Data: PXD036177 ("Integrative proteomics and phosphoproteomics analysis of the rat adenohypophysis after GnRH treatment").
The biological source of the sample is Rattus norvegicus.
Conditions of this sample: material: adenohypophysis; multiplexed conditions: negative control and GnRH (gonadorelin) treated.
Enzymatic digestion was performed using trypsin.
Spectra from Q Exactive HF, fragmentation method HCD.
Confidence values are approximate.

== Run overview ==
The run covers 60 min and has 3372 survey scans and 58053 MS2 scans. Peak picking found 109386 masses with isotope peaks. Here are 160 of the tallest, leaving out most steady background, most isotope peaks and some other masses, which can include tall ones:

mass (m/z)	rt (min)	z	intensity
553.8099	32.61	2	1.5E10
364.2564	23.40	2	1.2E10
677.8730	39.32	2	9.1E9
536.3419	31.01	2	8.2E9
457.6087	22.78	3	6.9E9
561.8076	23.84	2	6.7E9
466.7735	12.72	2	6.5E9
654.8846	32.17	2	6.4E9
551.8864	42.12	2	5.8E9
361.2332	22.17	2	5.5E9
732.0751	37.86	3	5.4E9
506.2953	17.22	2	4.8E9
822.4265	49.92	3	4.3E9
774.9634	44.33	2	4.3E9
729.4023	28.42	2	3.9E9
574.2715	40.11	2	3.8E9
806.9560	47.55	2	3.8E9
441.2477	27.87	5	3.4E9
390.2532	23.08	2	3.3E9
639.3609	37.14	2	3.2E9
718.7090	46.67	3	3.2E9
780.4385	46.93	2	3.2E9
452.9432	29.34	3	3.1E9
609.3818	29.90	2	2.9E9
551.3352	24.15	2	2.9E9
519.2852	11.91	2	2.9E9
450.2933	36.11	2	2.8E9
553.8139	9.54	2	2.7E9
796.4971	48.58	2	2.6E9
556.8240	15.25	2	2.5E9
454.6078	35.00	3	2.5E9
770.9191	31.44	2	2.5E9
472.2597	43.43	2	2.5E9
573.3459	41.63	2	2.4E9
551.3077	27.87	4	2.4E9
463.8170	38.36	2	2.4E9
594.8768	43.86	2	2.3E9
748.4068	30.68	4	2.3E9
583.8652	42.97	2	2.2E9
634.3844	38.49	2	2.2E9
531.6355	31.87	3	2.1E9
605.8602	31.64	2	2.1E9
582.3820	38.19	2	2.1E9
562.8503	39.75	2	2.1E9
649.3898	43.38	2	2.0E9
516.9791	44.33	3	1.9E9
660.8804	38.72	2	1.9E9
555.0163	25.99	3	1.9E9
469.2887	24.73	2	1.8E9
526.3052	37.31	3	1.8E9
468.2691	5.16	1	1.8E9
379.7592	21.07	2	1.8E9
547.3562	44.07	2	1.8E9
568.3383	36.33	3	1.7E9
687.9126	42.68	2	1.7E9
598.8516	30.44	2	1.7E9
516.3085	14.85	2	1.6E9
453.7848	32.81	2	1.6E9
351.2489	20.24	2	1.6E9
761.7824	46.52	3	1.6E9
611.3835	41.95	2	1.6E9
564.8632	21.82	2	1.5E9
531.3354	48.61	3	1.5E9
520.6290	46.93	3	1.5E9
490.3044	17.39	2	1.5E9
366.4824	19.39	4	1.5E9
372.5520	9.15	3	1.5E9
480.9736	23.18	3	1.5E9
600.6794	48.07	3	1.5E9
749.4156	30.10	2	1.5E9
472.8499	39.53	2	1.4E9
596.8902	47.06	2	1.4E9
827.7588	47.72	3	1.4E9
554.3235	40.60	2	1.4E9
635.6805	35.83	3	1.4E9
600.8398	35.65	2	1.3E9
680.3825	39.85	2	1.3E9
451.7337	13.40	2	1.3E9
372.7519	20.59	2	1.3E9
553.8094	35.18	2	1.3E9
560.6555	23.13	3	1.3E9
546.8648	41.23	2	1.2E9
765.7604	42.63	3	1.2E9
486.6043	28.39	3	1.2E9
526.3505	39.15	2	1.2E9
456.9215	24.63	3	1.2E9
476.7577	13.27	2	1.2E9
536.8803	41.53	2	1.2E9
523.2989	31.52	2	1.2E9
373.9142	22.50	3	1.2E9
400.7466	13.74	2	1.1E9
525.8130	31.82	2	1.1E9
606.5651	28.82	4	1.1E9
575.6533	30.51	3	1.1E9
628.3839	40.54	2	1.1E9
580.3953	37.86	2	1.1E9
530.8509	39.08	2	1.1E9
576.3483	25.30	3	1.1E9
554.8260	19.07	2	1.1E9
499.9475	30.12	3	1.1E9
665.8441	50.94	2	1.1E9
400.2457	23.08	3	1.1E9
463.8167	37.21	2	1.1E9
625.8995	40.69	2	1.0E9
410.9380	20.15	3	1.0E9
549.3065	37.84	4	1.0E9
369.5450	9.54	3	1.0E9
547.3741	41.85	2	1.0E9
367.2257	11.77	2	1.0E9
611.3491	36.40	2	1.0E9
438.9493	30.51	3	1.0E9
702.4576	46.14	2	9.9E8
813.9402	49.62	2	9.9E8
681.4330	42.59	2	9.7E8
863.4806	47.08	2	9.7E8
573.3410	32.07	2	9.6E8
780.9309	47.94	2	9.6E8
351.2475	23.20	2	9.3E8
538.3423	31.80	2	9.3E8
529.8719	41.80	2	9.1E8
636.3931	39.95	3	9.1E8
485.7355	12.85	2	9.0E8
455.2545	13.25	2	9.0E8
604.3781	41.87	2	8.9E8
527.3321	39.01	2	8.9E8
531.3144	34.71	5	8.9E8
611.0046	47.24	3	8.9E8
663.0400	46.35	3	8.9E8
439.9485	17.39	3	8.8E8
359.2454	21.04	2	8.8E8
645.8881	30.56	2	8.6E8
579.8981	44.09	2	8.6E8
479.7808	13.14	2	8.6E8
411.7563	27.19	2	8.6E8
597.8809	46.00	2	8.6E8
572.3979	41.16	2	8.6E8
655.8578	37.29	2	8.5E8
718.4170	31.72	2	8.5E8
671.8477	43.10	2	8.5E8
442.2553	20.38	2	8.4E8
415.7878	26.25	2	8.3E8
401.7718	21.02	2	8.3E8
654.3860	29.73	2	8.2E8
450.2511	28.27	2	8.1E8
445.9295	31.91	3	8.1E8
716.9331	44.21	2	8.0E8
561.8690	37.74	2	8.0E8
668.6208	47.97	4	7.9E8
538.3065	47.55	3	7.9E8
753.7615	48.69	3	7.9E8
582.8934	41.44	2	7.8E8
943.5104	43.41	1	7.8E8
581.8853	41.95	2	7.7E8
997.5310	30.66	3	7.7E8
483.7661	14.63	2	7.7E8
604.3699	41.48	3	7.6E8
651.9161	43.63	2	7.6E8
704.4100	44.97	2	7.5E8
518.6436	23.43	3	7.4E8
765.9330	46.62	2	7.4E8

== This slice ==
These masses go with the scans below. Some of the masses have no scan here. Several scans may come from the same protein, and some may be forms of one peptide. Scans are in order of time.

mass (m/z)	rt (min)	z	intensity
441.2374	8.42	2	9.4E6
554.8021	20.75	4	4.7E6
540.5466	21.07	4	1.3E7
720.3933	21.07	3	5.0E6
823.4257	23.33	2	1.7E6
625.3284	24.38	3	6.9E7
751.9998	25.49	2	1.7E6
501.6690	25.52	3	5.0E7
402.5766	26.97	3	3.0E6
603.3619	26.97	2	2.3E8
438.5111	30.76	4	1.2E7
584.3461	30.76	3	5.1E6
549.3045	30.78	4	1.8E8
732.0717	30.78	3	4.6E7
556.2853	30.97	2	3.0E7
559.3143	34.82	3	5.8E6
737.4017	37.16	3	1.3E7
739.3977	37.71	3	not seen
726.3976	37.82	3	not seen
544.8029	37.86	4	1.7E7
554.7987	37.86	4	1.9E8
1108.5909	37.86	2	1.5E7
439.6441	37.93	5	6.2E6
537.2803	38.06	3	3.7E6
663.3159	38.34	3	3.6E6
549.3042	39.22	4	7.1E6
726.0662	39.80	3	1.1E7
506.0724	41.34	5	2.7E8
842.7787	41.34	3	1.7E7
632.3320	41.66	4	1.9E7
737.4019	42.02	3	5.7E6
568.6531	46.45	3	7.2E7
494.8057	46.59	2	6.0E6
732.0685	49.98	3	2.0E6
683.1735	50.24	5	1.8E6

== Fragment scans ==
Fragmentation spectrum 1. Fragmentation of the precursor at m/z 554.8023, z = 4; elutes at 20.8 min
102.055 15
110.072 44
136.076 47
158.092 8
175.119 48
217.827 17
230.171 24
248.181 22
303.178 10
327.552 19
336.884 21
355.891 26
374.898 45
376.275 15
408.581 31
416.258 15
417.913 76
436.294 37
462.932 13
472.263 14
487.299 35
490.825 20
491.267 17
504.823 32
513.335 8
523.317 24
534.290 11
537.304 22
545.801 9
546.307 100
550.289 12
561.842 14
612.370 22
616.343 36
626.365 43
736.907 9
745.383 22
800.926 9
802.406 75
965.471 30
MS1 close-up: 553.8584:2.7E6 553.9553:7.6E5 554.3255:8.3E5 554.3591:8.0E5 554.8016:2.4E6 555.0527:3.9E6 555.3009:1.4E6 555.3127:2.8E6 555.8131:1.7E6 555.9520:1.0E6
Annotated peaks:
imm. E: 102.055
imm. H: 110.072
imm. Y: 136.076
y1-NH3: 158.092
y1: 175.119
tag ion: 230.171
y2: 303.178
b6+++: 336.884
b7+++: 355.891
b8+++: 374.898
y3: 416.258
b9+++: 417.913
b5++: 436.294
b10+++: 472.263
y4: 487.299
b6++: 504.823
b12+++: 534.290
b8++: 561.842
y5: 616.343
b9++: 626.365
y6: 745.383
b12++: 800.926
y7: 802.406
y8: 965.471
Proposed peptide: (tmt)-GK(tmt)IGGHGGEYGEEALQR (confidence 99%)
Protein: Hemoglobin subunit alpha-1/2 (Hba1, P01946) (or a close relative)

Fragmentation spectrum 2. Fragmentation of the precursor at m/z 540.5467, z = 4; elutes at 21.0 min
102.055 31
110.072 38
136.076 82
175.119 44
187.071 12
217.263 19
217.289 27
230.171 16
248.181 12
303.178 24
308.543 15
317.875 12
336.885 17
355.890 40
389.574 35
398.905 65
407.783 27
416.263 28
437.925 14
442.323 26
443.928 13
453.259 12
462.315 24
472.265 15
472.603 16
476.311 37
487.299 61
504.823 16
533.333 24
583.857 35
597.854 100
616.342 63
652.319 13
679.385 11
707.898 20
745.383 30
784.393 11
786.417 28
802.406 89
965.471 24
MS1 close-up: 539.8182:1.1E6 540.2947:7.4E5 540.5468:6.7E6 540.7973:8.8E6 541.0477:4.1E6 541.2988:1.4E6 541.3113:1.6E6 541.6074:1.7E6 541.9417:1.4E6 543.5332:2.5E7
Against scan 1, the neutral mass is about 57.02 Da lighter. Shared peaks include scan 1's y1, y2, y3, y4, y5, y6, y7 and y8. Moved by the same mass, divided by the ion's charge: scan 1's b5++ to 407.783 (b4++ here), b6++ to 476.311 (b5++ here), b6+++ to 317.875 (b5+++ here), b7+++ to 336.885 (b6+++ here), b8++ to 533.333 (b7++ here).
Annotated peaks:
imm. E: 102.055
imm. H: 110.072
imm. Y: 136.076
y1: 175.119
internal GE: 187.071
tag ion: 230.171
y2: 303.178
b5+++: 317.875
b6+++: 336.885
b7+++: 355.890
b8+++: 398.905
b4++: 407.783
y3: 416.263
b9+++: 453.259
b10+++: 472.265
b10+++ isotope: 472.603
b5++: 476.311
y4: 487.299
b6++: 504.823
b7++: 533.333
b8++: 597.854
y5: 616.342
b9++: 679.385
b10++: 707.898
y6: 745.383
y7-H2O: 784.393
y7: 802.406
y8: 965.471
Proposed peptide: (tmt)-K(tmt)IGGHGGEYGEEALQR (confidence 99%)
Protein: Hemoglobin subunit alpha-1/2 (Hba1, P01946) (or a close relative)

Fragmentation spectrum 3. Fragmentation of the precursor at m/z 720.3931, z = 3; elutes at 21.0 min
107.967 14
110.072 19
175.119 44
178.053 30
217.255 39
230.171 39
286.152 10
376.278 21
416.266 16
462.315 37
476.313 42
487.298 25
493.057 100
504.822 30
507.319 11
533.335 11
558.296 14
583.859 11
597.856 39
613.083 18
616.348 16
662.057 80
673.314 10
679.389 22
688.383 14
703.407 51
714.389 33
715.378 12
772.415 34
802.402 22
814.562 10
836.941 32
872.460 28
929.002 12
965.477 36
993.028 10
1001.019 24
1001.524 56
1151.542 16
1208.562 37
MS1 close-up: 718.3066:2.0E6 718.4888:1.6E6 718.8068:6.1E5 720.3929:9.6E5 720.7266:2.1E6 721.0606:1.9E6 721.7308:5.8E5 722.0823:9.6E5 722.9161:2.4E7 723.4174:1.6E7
The same neutral mass as scan 2, at another charge and at about the same time. Shared peaks include scan 2's b8++, b9++, y1, y3, y4, y5, y7 and y8.
Annotated peaks:
imm. H: 110.072
y1: 175.119
tag ion: 230.171
y2-NH3: 286.152
y3: 416.266
b5++: 476.313
y4: 487.298
b6++: 504.822
b7++: 533.335
b8++: 597.856
y5: 616.348
y12++: 673.314
b9++: 679.389
precursor-H2O+++: 714.389
b11++: 772.415
y7: 802.402
b4: 814.562
b12++: 836.941
b13++: 872.460
b14++: 929.002
y8: 965.477
b15++: 993.028
y10: 1151.542
y11: 1208.562
Proposed peptide: (tmt)-K(tmt)IGGHGGEYGEEALQR (confidence 99%)
Protein: Hemoglobin subunit alpha-1/2 (Hba1, P01946) (or a close relative)

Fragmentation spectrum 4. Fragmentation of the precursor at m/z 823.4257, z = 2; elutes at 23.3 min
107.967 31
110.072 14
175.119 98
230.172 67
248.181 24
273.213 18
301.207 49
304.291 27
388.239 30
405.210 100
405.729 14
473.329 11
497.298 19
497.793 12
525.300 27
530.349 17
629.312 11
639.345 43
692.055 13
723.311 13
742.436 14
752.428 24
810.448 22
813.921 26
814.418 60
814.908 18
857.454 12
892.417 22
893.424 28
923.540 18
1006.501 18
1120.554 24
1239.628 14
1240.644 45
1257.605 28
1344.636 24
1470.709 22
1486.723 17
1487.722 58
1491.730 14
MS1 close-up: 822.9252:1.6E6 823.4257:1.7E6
Annotated peaks:
imm. H: 110.072
y1: 175.119
tag ion: 230.172
a1: 273.213
b1: 301.207
b2: 388.239
y3: 405.210
a3: 497.298
b3: 525.300
b4: 639.345
b5: 752.428
precursor-NH3++: 813.921
precursor-NH3++ isotope: 814.418
y8: 892.417
y8 isotope: 893.424
b10: 1239.628
Proposed peptide: (tmt)-ASHNIGIAMDTER with an M+2 precursor (confidence 99%)
Protein: Dihydrolipoamide acetyltransferase component of pyruvate dehydrogenase complex (Dbt, F7EMY8)

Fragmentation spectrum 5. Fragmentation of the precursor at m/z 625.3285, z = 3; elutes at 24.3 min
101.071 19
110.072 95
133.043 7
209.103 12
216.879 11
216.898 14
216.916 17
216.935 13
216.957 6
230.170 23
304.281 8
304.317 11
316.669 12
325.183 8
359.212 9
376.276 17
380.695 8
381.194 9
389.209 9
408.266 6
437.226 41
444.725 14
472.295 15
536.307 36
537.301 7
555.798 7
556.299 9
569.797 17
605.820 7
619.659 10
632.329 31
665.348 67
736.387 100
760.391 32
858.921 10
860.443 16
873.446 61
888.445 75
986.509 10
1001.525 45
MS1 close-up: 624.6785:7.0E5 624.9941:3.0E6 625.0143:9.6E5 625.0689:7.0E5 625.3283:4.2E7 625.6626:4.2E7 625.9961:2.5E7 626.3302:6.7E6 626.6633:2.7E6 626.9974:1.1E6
Annotated peaks:
imm. Q: 101.071
imm. H: 110.072
imm. C(cam): 133.043
internal HA: 209.103
tag ion: 230.170
b1: 359.212
y1: 376.276
y5++: 437.226
b2: 472.295
y2: 536.307
b7++: 569.797
b3: 632.329
y3: 665.348
y4: 736.387
b4: 760.391
y5: 873.446
b5: 888.445
b6: 1001.525
Proposed peptide: (tmt)-ELC(cam)QQIHAEC(cam)K(tmt) (confidence 99%)
Protein: ATP-dependent RNA helicase DDX42 (Ddx42, A0A8I5ZLP6)

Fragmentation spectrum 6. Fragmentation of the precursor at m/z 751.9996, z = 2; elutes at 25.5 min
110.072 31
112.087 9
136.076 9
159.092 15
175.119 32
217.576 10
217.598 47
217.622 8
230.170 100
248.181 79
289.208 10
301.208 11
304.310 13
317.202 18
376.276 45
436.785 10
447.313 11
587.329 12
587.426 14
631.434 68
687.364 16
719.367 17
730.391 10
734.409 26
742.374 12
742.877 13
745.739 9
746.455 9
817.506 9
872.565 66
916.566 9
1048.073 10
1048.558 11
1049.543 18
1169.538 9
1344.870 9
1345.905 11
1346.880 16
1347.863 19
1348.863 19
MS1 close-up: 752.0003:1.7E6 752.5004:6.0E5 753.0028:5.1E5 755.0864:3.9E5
Annotated peaks:
tag ion: 230.170
y1: 376.276
b4++: 436.785
y2: 447.313
b1: 587.426
y4: 631.434
y5: 746.455
y6: 817.506
b4: 872.565
y7: 916.566
Proposed peptide: (tmt)-K(tmt)VADALAK(tmt) (confidence 99%)
Protein: Hemoglobin subunit alpha-1/2 (Hba1, P01946) (or a close relative)

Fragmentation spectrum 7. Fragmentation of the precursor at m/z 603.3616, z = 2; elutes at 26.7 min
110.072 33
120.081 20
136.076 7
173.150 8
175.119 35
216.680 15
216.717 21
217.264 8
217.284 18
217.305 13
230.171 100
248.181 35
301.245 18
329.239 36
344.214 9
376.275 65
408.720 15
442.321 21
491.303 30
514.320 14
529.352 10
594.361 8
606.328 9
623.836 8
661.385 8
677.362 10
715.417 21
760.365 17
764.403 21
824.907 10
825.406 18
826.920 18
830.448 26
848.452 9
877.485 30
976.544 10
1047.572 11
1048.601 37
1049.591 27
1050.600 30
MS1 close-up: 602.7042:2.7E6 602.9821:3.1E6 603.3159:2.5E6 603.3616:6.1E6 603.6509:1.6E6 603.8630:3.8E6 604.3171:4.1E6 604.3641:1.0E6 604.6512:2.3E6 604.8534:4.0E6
Annotated peaks:
tag ion: 230.171
a1: 301.245
b1: 329.239
y1: 376.275
b2: 442.321
y2: 491.303
b3: 529.352
precursor-H2O++: 594.361
y3: 606.328
y4: 677.362
b5: 715.417
y5: 764.403
b6: 830.448
y6: 877.485
Proposed peptide: (tmt)-VLSADDK(tmt) (confidence 99%)
Protein: Hemoglobin subunit alpha-1/2 (Hba1, P01946) (or a close relative)

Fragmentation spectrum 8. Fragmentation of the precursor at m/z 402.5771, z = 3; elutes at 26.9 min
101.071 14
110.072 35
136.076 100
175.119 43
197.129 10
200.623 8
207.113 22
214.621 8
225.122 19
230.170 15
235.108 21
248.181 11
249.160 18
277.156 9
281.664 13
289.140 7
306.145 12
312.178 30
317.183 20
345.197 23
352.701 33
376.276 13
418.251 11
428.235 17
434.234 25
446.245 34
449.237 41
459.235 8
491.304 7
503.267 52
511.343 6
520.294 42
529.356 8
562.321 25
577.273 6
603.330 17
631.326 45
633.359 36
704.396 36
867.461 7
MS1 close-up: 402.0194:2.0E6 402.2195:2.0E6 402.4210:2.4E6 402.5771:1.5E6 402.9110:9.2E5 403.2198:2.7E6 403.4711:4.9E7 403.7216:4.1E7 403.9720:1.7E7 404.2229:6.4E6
Same neutral mass as scan 7, at another charge and at about the same time. Shared peaks include scan 7's b3, y1 and y2.
Annotated peaks:
tag ion: 230.170
y1: 376.276
y2: 491.304
b3-H2O: 511.343
b3: 529.356
Proposed peptide: (tmt)-VLSADDK(tmt) (confidence 90%)
Protein: Hemoglobin subunit alpha-1/2 (Hba1, P01946) (or a close relative)

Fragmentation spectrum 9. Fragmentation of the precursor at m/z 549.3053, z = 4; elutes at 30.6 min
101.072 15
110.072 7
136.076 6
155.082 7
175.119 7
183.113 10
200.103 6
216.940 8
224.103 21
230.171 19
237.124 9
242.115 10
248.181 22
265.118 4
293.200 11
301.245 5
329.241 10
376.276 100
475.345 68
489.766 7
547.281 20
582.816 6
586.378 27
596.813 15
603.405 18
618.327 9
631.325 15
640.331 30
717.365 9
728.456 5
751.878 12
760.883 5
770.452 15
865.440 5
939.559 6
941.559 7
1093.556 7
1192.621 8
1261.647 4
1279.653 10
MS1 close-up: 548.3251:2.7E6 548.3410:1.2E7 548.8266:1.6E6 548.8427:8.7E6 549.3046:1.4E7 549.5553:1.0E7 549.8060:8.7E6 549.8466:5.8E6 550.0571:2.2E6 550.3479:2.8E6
Annotated peaks:
imm. Q: 101.072
imm. H: 110.072
imm. Y: 136.076
internal PG: 155.082
internal AQ: 200.103
internal SPG-H2O: 224.103
tag ion: 230.171
internal SPG: 242.115
y1: 376.276
y2: 475.345
b6++: 489.766
b7++: 547.281
y3-NH3: 586.378
b8++: 596.813
y3: 603.405
b9-H2O++: 631.325
b9++: 640.331
b11++: 717.365
b12-H2O++: 751.878
b12++: 760.883
b5: 865.440
b7: 1093.556
b8: 1192.621
b9-H2O: 1261.647
b9: 1279.653
Proposed peptide: (tmt)-TYFSHIDVSPGSAQVK(tmt) (confidence 99%)
Protein: Hemoglobin subunit alpha-1/2 (Hba1, P01946) (or a close relative)

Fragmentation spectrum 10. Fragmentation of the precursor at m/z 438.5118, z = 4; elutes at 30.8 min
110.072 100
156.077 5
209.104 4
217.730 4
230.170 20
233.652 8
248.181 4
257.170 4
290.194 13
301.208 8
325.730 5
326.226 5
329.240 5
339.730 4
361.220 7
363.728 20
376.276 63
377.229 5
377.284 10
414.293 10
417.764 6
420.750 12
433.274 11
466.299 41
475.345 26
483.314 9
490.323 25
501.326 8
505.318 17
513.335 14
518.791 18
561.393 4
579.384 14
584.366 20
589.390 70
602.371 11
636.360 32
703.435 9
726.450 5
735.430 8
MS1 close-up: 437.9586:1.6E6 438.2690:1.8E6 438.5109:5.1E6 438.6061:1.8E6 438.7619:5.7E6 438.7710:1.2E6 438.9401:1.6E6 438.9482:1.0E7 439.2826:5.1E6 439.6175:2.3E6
Annotated peaks:
imm. H: 110.072
internal HA: 209.104
tag ion: 230.170
y2++: 257.170
b1: 301.208
y4++: 361.220
y1: 376.276
b2: 414.293
y5++: 417.764
b3-H2O: 483.314
b3: 501.326
y2: 513.335
y7++: 518.791
y3: 584.366
b4: 602.371
Proposed peptide: (tmt)-ALSTLSDLHAHK(tmt) (confidence 99%)
Protein: Hemoglobin subunit alpha-1/2 (Hba1, P01946) (or a close relative)

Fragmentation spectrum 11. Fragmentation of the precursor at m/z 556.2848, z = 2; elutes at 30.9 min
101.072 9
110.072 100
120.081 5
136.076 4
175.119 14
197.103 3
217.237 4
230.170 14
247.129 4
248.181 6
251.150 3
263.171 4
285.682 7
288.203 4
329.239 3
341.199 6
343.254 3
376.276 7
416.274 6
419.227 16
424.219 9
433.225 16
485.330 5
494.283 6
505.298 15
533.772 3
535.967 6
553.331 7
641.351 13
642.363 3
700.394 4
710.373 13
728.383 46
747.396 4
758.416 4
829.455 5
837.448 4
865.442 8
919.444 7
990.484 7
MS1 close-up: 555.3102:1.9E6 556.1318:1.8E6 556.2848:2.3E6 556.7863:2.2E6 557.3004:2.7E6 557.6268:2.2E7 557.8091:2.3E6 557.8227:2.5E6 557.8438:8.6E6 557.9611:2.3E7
Annotated peaks:
imm. H: 110.072
imm. F: 120.081
imm. Y: 136.076
tag ion: 230.170
y2: 247.129
internal HI: 251.150
b5-H2O++: 424.219
b5++: 433.225
b2: 494.283
b3: 641.351
b4-H2O: 710.373
b4: 728.383
a5: 837.448
b5: 865.442
Proposed peptide: (tmt)-TYFSHID (confidence 85%) / anything else (confidence 15%)
Protein: Hemoglobin subunit alpha-1/2 (Hba1, P01946) (or a close relative)

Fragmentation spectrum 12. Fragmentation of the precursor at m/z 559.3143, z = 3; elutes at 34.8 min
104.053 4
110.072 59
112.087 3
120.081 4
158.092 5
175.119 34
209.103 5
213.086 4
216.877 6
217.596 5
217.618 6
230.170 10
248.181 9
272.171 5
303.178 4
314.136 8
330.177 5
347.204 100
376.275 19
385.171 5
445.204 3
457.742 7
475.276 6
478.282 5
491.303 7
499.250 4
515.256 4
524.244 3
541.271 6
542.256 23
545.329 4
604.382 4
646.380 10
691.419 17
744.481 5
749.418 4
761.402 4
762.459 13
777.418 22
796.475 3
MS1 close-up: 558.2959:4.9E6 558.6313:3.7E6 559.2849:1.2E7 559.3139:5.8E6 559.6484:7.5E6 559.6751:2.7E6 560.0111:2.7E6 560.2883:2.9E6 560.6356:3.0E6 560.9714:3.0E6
Annotated peaks:
imm. M: 104.053
imm. H: 110.072
imm. F: 120.081
tag ion: 230.170
y1: 376.275
b6++: 457.742
b2: 478.282
y2: 491.303
y3: 604.382
b4: 646.380
y4: 691.419
a5: 749.418
y5: 762.459
b5: 777.418
Proposed peptide: (tmt)-FTPAMHASLDK(tmt) (confidence 99%)
Protein: Hemoglobin subunit alpha-1/2 (Hba1, P01946) (or a close relative)

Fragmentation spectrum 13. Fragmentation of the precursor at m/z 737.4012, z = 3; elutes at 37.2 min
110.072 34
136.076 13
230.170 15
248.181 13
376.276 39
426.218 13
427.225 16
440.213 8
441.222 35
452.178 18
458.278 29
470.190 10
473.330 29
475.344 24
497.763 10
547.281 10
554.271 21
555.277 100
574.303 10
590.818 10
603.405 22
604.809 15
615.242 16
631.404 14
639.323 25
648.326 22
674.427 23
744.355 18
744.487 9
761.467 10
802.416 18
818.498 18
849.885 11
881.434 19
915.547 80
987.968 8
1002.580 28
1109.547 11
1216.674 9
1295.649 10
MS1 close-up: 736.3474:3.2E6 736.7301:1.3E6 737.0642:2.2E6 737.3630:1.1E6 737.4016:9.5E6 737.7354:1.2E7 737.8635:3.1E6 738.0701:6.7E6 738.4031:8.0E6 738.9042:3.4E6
Relative to scan 9, the neutral mass is about 15.99 Da heavier. Recurring here: scan 9's y1, y2 and y3. Moved by the same mass, divided by the ion's charge: scan 9's b5 to 881.434, b6++ to 497.763, b7 to 1109.547, b7++ to 555.277, b8++ to 604.809.
Annotated peaks:
imm. H: 110.072
imm. Y: 136.076
tag ion: 230.170
y1: 376.276
b5++: 441.222
y7++: 458.278
y2: 475.344
b6++: 497.763
b7++: 555.277
y3: 603.405
b8++: 604.809
b9-H2O++: 639.323
b9++: 648.326
y5: 761.467
y6: 818.498
b5: 881.434
y7: 915.547
y8: 1002.580
b7: 1109.547
y10: 1216.674
b9: 1295.649
Proposed peptide: (tmt)-TYFSH(ox)IDVSPGSAQVK(tmt) (confidence 70%) / anything else (confidence 30%)
Protein: Hemoglobin subunit alpha-1/2 (Hba1, P01946) (or a close relative), if the peptide is right

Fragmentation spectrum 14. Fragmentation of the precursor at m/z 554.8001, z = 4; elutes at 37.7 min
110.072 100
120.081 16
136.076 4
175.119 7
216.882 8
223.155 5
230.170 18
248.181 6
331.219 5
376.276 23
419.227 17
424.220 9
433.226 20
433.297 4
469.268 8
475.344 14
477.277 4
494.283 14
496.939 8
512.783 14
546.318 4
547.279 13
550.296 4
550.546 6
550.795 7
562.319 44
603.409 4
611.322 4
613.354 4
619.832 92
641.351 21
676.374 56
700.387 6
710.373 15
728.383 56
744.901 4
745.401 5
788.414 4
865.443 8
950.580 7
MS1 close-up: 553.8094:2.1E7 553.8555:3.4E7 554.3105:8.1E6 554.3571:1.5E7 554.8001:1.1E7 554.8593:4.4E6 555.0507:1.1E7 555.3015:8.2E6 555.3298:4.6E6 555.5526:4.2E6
Annotated peaks: none made
Proposed peptide: not identified

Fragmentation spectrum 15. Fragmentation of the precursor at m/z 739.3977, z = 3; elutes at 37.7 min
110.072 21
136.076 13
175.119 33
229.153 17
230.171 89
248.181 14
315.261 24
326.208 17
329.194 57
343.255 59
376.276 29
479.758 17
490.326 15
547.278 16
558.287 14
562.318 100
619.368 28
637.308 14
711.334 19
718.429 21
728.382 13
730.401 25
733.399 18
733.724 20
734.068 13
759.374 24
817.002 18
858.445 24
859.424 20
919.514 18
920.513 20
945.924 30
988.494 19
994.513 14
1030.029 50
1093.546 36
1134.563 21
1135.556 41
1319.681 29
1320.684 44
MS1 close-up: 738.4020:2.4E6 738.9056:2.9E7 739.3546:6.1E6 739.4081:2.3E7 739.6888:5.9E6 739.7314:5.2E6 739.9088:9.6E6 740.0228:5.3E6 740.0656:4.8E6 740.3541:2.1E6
Annotated peaks: none made
Proposed peptide: unknown

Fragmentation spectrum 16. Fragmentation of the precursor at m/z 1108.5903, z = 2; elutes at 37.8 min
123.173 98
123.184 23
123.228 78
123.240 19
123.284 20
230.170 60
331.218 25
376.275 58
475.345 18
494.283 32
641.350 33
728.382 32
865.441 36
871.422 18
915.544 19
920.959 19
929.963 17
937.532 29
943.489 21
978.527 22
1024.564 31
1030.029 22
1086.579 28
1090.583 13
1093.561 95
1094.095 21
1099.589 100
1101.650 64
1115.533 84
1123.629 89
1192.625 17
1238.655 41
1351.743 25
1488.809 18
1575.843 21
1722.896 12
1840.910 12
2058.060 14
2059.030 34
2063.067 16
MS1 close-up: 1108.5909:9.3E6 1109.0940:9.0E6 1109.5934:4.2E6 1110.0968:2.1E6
Annotated peaks: none made
Proposed peptide: unidentified

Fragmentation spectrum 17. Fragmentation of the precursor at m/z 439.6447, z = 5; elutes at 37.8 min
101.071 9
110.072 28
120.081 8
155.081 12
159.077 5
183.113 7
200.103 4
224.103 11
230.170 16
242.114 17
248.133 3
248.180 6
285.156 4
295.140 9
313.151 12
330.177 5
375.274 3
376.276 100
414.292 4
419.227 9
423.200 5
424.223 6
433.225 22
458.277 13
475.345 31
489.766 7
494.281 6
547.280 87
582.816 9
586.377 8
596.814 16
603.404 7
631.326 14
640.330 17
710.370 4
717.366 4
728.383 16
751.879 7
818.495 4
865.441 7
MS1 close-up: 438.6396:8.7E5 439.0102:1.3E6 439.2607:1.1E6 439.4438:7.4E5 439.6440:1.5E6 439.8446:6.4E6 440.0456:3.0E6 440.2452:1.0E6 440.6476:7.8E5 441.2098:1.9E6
Same neutral mass as scan 9, in a different charge state, but 7 min later. Shared peaks include that scan's b6++, b7++, b8++, b9++, b11++, y1, y2 and y3.
Annotated peaks:
imm. Q: 101.071
imm. H: 110.072
imm. F: 120.081
internal PG: 155.081
internal SA: 159.077
internal AQ: 200.103
internal SPG-H2O: 224.103
tag ion: 230.170
internal SPG: 242.114
internal PGSA: 313.151
y1: 376.276
b5-H2O++: 424.223
b5++: 433.225
y7++: 458.277
y2: 475.345
b6++: 489.766
b2: 494.281
b7++: 547.280
y3-NH3: 586.377
b8++: 596.814
y3: 603.404
b9-H2O++: 631.326
b9++: 640.330
b4-H2O: 710.370
b11++: 717.366
b4: 728.383
b12-H2O++: 751.879
y6: 818.495
b5: 865.441
Proposed peptide: (tmt)-TYFSHIDVSPGSAQVK(tmt) (confidence 99%)
Protein: Hemoglobin subunit alpha-1/2 (Hba1, P01946) (or a close relative)

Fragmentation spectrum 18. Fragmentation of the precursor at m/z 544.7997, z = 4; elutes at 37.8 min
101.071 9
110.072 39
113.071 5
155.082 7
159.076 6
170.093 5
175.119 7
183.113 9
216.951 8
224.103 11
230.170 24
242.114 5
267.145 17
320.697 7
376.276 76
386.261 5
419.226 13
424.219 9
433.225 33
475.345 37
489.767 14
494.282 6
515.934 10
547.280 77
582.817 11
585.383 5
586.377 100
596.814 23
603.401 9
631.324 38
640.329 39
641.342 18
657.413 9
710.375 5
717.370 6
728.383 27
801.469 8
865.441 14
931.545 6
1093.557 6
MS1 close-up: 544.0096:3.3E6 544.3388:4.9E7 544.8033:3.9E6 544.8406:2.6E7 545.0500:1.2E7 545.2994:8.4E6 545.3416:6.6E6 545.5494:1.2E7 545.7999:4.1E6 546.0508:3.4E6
Compared with scan 17, the neutral mass is about 18.02 Da lighter. Recurring here: scan 17's b6++, b7++, b8++, b9++, b11++, y1, y2 and y3.
Annotated peaks:
imm. Q: 101.071
imm. H: 110.072
internal PG: 155.082
internal PGS(-h2o): 224.103
tag ion: 230.170
internal SPG: 242.114
y1: 376.276
b5-H2O++: 424.219
b5++: 433.225
y2: 475.345
b6++: 489.767
b2: 494.282
b7++: 547.280
y3-NH3: 586.377
b8++: 596.814
y3: 603.401
b9-H2O++: 631.324
b9++: 640.329
y4-NH3: 657.413
b4-H2O: 710.375
b11++: 717.370
b4: 728.383
b5: 865.441
b7: 1093.557
Proposed peptide: (tmt)-TYFSHIDVSPGS(-h2o)AQVK(tmt) (confidence 65%) / (tmt)-TYFSHIDVS(-h2o)PGSAQVK(tmt) (confidence 20%)
Protein: Hemoglobin subunit alpha-1/2 (Hba1, P01946) (or a close relative)

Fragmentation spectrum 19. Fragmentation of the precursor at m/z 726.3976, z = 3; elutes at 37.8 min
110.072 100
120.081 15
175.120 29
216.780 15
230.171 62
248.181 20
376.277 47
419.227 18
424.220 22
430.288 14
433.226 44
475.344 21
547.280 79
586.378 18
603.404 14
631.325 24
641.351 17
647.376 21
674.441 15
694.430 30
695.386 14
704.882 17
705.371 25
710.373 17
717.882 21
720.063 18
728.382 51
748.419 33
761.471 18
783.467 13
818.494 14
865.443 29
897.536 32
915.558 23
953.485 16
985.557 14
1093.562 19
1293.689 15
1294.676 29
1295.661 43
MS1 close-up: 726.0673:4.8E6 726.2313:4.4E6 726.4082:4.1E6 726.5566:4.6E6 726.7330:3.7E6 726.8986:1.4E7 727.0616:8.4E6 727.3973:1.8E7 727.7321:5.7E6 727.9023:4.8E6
Annotated peaks: none made
Proposed peptide: unidentified

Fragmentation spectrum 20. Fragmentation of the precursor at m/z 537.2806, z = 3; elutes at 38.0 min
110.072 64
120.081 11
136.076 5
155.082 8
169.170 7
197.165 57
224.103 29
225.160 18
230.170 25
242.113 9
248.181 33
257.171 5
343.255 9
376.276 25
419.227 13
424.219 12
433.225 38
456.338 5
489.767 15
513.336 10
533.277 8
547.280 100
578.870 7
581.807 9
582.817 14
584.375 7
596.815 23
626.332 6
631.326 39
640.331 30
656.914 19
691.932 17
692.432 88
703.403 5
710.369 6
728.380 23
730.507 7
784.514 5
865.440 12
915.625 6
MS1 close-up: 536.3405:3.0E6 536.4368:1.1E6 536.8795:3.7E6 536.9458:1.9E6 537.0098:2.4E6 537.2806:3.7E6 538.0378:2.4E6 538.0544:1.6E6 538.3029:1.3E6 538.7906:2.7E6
Compared with scan 11, the neutral mass is about 498.26 Da heavier. The peaks in common include that scan's b4, b5 and b5++.
Annotated peaks:
imm. H: 110.072
imm. F: 120.081
imm. Y: 136.076
internal PG: 155.082
internal SPG-H2O: 224.103
tag ion: 230.170
internal SPG: 242.113
b5-H2O++: 424.219
b5++: 433.225
b6++: 489.767
b7++: 547.280
b8++: 596.815
b9-H2O++: 631.326
b9++: 640.331
b4-H2O: 710.369
b4: 728.380
b5: 865.440
Proposed peptide: (tmt)-TYFSHIDVSPGSA (confidence 85%) / anything else (confidence 15%)
Protein: Hemoglobin subunit alpha-1/2 (Hba1, P01946) (or a close relative)

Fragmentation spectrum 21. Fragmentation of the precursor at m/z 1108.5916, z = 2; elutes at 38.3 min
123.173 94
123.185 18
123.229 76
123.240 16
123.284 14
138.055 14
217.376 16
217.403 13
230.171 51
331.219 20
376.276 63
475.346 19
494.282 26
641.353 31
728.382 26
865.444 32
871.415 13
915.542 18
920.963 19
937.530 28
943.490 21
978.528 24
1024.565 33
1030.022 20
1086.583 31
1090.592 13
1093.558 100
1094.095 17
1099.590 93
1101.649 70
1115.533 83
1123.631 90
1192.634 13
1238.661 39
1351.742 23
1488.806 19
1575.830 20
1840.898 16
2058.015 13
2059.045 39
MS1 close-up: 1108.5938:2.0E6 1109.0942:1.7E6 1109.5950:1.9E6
Annotated peaks: none made
Proposed peptide: not identified

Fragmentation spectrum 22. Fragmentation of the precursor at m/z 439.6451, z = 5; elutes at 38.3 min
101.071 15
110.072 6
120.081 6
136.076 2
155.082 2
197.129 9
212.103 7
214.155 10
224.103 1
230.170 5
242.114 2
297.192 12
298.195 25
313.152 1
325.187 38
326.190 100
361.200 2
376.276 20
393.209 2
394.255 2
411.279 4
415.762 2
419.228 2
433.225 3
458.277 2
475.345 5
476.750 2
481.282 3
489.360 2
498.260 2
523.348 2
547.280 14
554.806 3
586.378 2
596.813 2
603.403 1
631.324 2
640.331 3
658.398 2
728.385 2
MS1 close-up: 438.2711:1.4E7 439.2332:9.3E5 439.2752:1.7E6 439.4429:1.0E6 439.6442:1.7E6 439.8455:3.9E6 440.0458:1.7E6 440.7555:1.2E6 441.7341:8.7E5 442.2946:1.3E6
Same precursor as scan 17. Recurring here: that scan's b5++, b7++, b8++, b9++, y1, y2, y3 and y7++.
Annotated peaks:
imm. Q: 101.071
imm. H: 110.072
imm. F: 120.081
imm. Y: 136.076
internal SPG-H2O: 224.103
tag ion: 230.170
internal SPG: 242.114
internal PGSA: 313.152
y1: 376.276
b5++: 433.225
y7++: 458.277
y2: 475.345
b7++: 547.280
y3-NH3: 586.378
b8++: 596.813
y3: 603.403
b9-H2O++: 631.324
b9++: 640.331
b4: 728.385
Proposed peptide: (tmt)-TYFSHIDVSPGSAQVK(tmt) (confidence 99%)
Protein: Hemoglobin subunit alpha-1/2 (Hba1, P01946) (or a close relative)

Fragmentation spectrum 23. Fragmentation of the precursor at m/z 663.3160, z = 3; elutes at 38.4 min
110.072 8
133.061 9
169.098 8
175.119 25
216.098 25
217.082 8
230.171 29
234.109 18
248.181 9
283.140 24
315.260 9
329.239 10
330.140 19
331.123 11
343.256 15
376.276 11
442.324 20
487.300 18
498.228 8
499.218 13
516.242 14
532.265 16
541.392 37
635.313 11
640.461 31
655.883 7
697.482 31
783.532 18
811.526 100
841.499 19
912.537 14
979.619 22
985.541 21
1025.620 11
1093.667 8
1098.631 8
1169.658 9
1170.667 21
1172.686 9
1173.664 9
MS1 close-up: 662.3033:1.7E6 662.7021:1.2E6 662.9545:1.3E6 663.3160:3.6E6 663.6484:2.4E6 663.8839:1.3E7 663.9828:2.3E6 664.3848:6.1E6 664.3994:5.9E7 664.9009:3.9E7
Annotated peaks: none made
Proposed peptide: none found

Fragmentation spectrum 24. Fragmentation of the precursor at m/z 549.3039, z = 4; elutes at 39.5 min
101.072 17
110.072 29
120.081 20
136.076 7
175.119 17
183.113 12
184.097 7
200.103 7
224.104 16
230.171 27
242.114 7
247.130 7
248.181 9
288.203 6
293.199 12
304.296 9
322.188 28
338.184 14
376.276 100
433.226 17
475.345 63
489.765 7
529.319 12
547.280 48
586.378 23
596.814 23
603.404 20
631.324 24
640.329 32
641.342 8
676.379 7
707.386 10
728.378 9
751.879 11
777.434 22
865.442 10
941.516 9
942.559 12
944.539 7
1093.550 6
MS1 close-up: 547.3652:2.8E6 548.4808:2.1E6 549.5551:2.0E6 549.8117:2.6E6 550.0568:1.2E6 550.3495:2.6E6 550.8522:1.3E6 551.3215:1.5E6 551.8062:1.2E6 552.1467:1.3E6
The same neutral mass as scan 17, in a different charge state, but 2 min later. The peaks in common include scan 17's b5++, b6++, b7++, b8++, b9++, y1, y2 and y3.
Annotated peaks:
imm. Q: 101.072
imm. H: 110.072
imm. F: 120.081
imm. Y: 136.076
internal AQ: 200.103
internal SPG-H2O: 224.104
tag ion: 230.171
internal SPG: 242.114
internal SHI: 338.184
y1: 376.276
b5++: 433.226
y2: 475.345
b6++: 489.765
b7++: 547.280
y3-NH3: 586.378
b8++: 596.814
y3: 603.404
b9-H2O++: 631.324
b9++: 640.329
b3: 641.342
b4: 728.378
b12-H2O++: 751.879
y13++: 777.434
b5: 865.442
b7: 1093.550
Proposed peptide: (tmt)-TYFSHIDVSPGSAQVK(tmt) (confidence 99%)
Protein: Hemoglobin subunit alpha-1/2 (Hba1, P01946) (or a close relative)

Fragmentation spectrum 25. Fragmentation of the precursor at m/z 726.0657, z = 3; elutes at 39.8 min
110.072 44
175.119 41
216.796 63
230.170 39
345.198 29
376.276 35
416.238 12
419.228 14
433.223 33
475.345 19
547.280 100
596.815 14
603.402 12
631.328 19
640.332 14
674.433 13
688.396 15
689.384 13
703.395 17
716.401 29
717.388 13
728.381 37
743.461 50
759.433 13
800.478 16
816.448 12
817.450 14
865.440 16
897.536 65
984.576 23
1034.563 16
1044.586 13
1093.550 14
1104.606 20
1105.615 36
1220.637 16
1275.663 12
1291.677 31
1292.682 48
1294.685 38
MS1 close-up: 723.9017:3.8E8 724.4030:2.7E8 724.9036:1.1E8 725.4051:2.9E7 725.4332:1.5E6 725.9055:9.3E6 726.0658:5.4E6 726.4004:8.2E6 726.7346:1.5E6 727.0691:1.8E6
Compared with scan 24, this peptide measures about 18.01 Da lighter. Shared peaks include scan 24's b5++, b7, b7++, b8++, b9++, y1, y2 and y3.
Annotated peaks:
imm. H: 110.072
tag ion: 230.170
y1: 376.276
b5++: 433.223
y2: 475.345
b7++: 547.280
b8++: 596.815
y3: 603.402
b9-H2O++: 631.328
b9++: 640.332
y4: 674.433
b4: 728.381
y5: 743.461
y6: 800.478
b5: 865.440
y7: 897.536
y8: 984.576
b7: 1093.550
Proposed peptide: (tmt)-TYFSHIDVSPGS(-h2o)AQVK(tmt) (confidence 90%)
Protein: Hemoglobin subunit alpha-1/2 (Hba1, P01946) (or a close relative)

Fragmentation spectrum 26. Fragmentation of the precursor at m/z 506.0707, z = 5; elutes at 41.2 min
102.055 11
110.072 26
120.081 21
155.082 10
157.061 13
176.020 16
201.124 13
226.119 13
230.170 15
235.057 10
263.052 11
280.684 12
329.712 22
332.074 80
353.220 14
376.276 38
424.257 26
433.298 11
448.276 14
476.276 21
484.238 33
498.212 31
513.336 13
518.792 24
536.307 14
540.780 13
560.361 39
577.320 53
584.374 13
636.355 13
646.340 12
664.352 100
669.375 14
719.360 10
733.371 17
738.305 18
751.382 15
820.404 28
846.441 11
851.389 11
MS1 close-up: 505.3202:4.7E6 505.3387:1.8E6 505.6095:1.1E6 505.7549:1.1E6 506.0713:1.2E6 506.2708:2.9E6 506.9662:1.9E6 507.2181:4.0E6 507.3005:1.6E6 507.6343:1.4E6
Against scan 10, this peptide measures about 775.30 Da heavier. Shared peaks include scan 10's y1, y2, y3 and y7++.
Annotated peaks:
imm. E: 102.055
imm. H: 110.072
tag ion: 230.170
y1: 376.276
y2: 513.336
y7++: 518.792
y3: 584.374
y10++: 669.375
b7: 738.305
b8: 851.389
Proposed peptide: AADHVEDLPGALSTLSDLHAHK(tmt) (confidence 90%)
Protein: Hemoglobin subunit alpha-1/2 (Hba1, P01946) (or a close relative)

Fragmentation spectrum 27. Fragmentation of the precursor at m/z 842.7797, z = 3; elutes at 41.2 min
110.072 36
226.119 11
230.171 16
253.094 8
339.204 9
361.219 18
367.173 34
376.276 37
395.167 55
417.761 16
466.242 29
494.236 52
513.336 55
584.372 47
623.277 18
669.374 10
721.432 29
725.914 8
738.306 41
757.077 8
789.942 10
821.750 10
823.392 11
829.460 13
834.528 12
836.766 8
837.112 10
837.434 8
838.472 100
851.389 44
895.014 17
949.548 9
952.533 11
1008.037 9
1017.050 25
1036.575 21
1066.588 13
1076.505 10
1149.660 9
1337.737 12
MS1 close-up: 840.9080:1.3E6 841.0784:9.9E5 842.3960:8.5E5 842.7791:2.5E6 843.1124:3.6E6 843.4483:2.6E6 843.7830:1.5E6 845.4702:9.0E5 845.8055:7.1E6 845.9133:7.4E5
The same neutral mass as scan 26, at another charge and at about the same time. Recurring here: that scan's b7, b8, y1, y2, y3 and y10++.
Annotated peaks:
imm. H: 110.072
internal PGA: 226.119
tag ion: 230.171
internal DH: 253.094
internal LPGA: 339.204
y4++: 361.219
a4: 367.173
y1: 376.276
b4: 395.167
y5++: 417.761
a5: 466.242
b5: 494.236
y2: 513.336
y3: 584.372
b6: 623.277
y10++: 669.374
y4: 721.432
y11++: 725.914
b7: 738.306
y19+++: 757.077
y13++: 789.942
a8: 823.392
y14-H2O++: 829.460
precursor-H2O+++: 836.766
y14++: 838.472
b8: 851.389
y15++: 895.014
y6: 949.548
y16++: 952.533
y17-H2O++: 1008.037
y17++: 1017.050
y7: 1036.575
y18++: 1066.588
b11: 1076.505
y8: 1149.660
y10: 1337.737
Proposed peptide: AADHVEDLPGALSTLSDLHAHK(tmt) (confidence 99%)
Protein: Hemoglobin subunit alpha-1/2 (Hba1, P01946) (or a close relative)

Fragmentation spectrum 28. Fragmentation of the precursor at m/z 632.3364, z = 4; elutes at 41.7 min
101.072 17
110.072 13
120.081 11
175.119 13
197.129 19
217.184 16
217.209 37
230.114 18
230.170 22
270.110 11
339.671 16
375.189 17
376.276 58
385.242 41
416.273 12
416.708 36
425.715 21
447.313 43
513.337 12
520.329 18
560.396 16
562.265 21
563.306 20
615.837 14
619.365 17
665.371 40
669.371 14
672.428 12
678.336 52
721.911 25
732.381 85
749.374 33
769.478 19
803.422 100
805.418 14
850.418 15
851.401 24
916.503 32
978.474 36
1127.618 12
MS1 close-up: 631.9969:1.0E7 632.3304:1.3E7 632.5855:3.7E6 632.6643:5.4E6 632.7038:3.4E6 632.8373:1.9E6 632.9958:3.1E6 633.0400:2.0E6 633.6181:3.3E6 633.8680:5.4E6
The same neutral mass as scan 26, in a different charge state. Shared peaks include scan 26's b8, y1, y2 and y10++.
Annotated peaks:
imm. H: 110.072
a3: 230.114
tag ion: 230.170
y1: 376.276
y2: 513.337
y10++: 669.371
b8: 851.401
Proposed peptide: AADHVEDLPGALSTLSDLHAHK(tmt) (confidence 60%) / anything else (confidence 40%)
Protein: Hemoglobin subunit alpha-1/2 (Hba1, P01946) (or a close relative), if the peptide is right

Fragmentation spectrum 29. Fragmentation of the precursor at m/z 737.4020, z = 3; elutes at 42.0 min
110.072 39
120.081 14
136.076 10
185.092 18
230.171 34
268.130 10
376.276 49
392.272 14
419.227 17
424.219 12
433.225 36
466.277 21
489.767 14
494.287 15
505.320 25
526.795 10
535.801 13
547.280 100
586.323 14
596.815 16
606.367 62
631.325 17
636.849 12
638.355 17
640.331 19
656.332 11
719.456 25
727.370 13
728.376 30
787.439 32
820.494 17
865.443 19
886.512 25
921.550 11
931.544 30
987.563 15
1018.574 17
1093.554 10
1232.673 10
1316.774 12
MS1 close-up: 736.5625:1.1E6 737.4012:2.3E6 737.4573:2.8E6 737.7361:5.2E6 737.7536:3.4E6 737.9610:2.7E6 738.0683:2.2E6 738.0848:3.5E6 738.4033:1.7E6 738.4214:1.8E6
Against scan 9, the neutral mass is about 15.99 Da heavier. Recurring here: that scan's b5, b6++, b7, b7++, b8++, b9++ and y1.
Annotated peaks:
imm. H: 110.072
imm. F: 120.081
imm. Y: 136.076
tag ion: 230.171
y1: 376.276
b5-H2O++: 424.219
b5++: 433.225
y7++: 466.277
b6++: 489.767
b2: 494.287
b7++: 547.280
b8++: 596.815
b9-H2O++: 631.325
b9++: 640.331
b5: 865.443
y7: 931.544
y8: 1018.574
b7: 1093.554
y10: 1232.673
Proposed peptide: (tmt)-TYFSHIDVSP(ox)GSAQVK(tmt) (confidence 70%) / anything else (confidence 30%)
Protein: Hemoglobin subunit alpha-1/2 (Hba1, P01946) (or a close relative), if the peptide is right

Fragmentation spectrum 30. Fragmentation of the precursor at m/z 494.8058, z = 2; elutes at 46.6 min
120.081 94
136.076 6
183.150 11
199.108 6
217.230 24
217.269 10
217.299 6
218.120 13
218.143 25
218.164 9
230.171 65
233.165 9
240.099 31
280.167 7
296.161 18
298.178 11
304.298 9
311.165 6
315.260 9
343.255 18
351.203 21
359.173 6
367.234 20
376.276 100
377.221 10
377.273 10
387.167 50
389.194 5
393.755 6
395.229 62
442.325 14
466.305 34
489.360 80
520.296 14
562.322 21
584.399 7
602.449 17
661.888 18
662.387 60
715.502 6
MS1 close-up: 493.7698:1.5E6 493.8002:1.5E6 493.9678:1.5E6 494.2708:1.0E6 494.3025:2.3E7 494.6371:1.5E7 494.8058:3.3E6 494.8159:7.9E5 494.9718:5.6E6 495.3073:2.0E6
Annotated peaks: none made
Proposed peptide: no peptide assigned

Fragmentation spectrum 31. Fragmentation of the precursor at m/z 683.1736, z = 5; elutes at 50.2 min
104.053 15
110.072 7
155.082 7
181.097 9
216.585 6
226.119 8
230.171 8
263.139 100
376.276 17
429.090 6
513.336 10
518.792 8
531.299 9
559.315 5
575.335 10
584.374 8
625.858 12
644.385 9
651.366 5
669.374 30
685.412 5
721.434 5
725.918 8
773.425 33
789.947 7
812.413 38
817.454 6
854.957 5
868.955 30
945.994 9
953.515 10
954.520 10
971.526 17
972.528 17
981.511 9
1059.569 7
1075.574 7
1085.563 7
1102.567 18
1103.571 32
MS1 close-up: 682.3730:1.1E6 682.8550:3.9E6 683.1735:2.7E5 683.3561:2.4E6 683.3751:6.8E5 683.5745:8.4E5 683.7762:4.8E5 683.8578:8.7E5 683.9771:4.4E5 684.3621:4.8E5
Relative to scan 10, this peptide measures about 1660.81 Da heavier. The peaks in common include that scan's y1, y2, y3 and y7++.
Annotated peaks:
imm. H: 110.072
internal PGA: 226.119
tag ion: 230.171
y1: 376.276
y2: 513.336
y7++: 518.792
y14+++: 559.315
y8++: 575.335
y3: 584.374
y9++: 625.858
y10++: 669.374
y4: 721.434
y11++: 725.918
y13++: 789.947
b14++: 812.413
b15++: 868.955
b17++: 945.994
b18++: 981.511
Proposed peptide: (tmt)-VADALTNAASHLDDLPGALSTLSDLHAHK(tmt) (confidence 90%)
Protein: a variant or close relative of Hemoglobin subunit alpha-1/2 (Hba1, P01946)

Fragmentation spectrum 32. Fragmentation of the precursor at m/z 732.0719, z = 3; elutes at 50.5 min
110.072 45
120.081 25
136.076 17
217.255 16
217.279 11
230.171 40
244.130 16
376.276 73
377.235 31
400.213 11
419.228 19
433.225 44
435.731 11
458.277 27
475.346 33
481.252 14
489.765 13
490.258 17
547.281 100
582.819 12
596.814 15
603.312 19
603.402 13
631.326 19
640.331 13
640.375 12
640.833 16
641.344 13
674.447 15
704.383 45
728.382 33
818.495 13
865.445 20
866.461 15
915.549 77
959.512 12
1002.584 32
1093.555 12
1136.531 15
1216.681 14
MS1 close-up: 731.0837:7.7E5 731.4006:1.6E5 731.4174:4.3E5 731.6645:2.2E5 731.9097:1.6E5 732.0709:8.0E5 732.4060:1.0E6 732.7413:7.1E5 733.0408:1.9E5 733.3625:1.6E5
Same neutral mass as scan 9, in a different charge state, but 20 min later. Recurring here: that scan's b6++, b7, b7++, b8++, b9++, y1, y2 and y3.
Annotated peaks:
imm. H: 110.072
imm. F: 120.081
imm. Y: 136.076
tag ion: 230.171
y1: 376.276
b5++: 433.225
y7++: 458.277
y2: 475.346
b6++: 489.765
b7++: 547.281
b8++: 596.814
y3: 603.402
b9-H2O++: 631.326
b9++: 640.331
b9++ isotope: 640.833
y4: 674.447
b4: 728.382
y6: 818.495
b5: 865.445
y7: 915.549
y8: 1002.584
b7: 1093.555
y10: 1216.681
Proposed peptide: (tmt)-TYFSHIDVSPGSAQVK(tmt) (confidence 99%)
Protein: Hemoglobin subunit alpha-1/2 (Hba1, P01946) (or a close relative)

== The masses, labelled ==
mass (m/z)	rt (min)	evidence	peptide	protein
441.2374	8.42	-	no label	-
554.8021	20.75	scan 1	(tmt)-GK(tmt)IGGHGGEYGEEALQR	Hba1 (or a close relative)
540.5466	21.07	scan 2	(tmt)-K(tmt)IGGHGGEYGEEALQR	Hba1 (or a close relative)
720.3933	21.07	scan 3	(tmt)-K(tmt)IGGHGGEYGEEALQR	Hba1 (or a close relative)
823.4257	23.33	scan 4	(tmt)-ASHNIGIAMDTER with an M+2 precursor	Dbt
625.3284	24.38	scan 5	(tmt)-ELC(cam)QQIHAEC(cam)K(tmt)	Ddx42
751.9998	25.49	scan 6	(tmt)-K(tmt)VADALAK(tmt)	Hba1 (or a close relative)
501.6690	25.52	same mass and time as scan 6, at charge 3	(tmt)-K(tmt)VADALAK(tmt)	Hba1 (or a close relative)
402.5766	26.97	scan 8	(tmt)-VLSADDK(tmt)	Hba1 (or a close relative)
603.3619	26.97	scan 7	(tmt)-VLSADDK(tmt)	Hba1 (or a close relative)
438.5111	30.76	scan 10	(tmt)-ALSTLSDLHAHK(tmt)	Hba1 (or a close relative)
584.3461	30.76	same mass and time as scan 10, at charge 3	(tmt)-ALSTLSDLHAHK(tmt)	Hba1 (or a close relative)
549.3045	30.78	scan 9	(tmt)-TYFSHIDVSPGSAQVK(tmt)	Hba1 (or a close relative)
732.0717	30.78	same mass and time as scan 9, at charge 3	(tmt)-TYFSHIDVSPGSAQVK(tmt)	Hba1 (or a close relative)
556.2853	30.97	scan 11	(tmt)-TYFSHID	Hba1 (or a close relative)
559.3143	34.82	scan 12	(tmt)-FTPAMHASLDK(tmt)	Hba1 (or a close relative)
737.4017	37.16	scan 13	(tmt)-TYFSH(ox)IDVSPGSAQVK(tmt) (uncertain)	Hba1 (or a close relative), if the peptide is right
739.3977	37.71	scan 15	no label	-
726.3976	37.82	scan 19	no label	-
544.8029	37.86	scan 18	(tmt)-TYFSHIDVSPGS(-h2o)AQVK(tmt) (site uncertain)	Hba1 (or a close relative)
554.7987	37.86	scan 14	no label	-
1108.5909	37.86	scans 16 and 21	no label	-
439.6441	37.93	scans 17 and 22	(tmt)-TYFSHIDVSPGSAQVK(tmt)	Hba1 (or a close relative)
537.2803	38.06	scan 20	(tmt)-TYFSHIDVSPGSA	Hba1 (or a close relative)
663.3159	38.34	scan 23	no label	-
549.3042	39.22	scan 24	(tmt)-TYFSHIDVSPGSAQVK(tmt)	Hba1 (or a close relative)
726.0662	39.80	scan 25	(tmt)-TYFSHIDVSPGS(-h2o)AQVK(tmt)	Hba1 (or a close relative)
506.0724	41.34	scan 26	AADHVEDLPGALSTLSDLHAHK(tmt)	Hba1 (or a close relative)
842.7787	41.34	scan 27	AADHVEDLPGALSTLSDLHAHK(tmt)	Hba1 (or a close relative)
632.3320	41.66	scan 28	AADHVEDLPGALSTLSDLHAHK(tmt) (uncertain)	Hba1 (or a close relative), if the peptide is right
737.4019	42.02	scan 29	(tmt)-TYFSHIDVSP(ox)GSAQVK(tmt) (uncertain)	Hba1 (or a close relative), if the peptide is right
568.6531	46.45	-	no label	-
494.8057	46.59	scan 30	no label	-
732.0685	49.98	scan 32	(tmt)-TYFSHIDVSPGSAQVK(tmt)	Hba1 (or a close relative)
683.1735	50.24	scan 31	(tmt)-VADALTNAASHLDDLPGALSTLSDLHAHK(tmt)	a variant or close relative of Hba1

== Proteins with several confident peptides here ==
- Scans 1, 2, 3, 6, 7, 8, 9, 10, 11, 12, 17, 18, 20, 22, 24, 25, 26, 27, 31 and 32: 11 peptides of Hemoglobin subunit alpha-1/2 (Hba1, P01946) or of its close relatives. Scans 13, 28 and 29 may belong here too.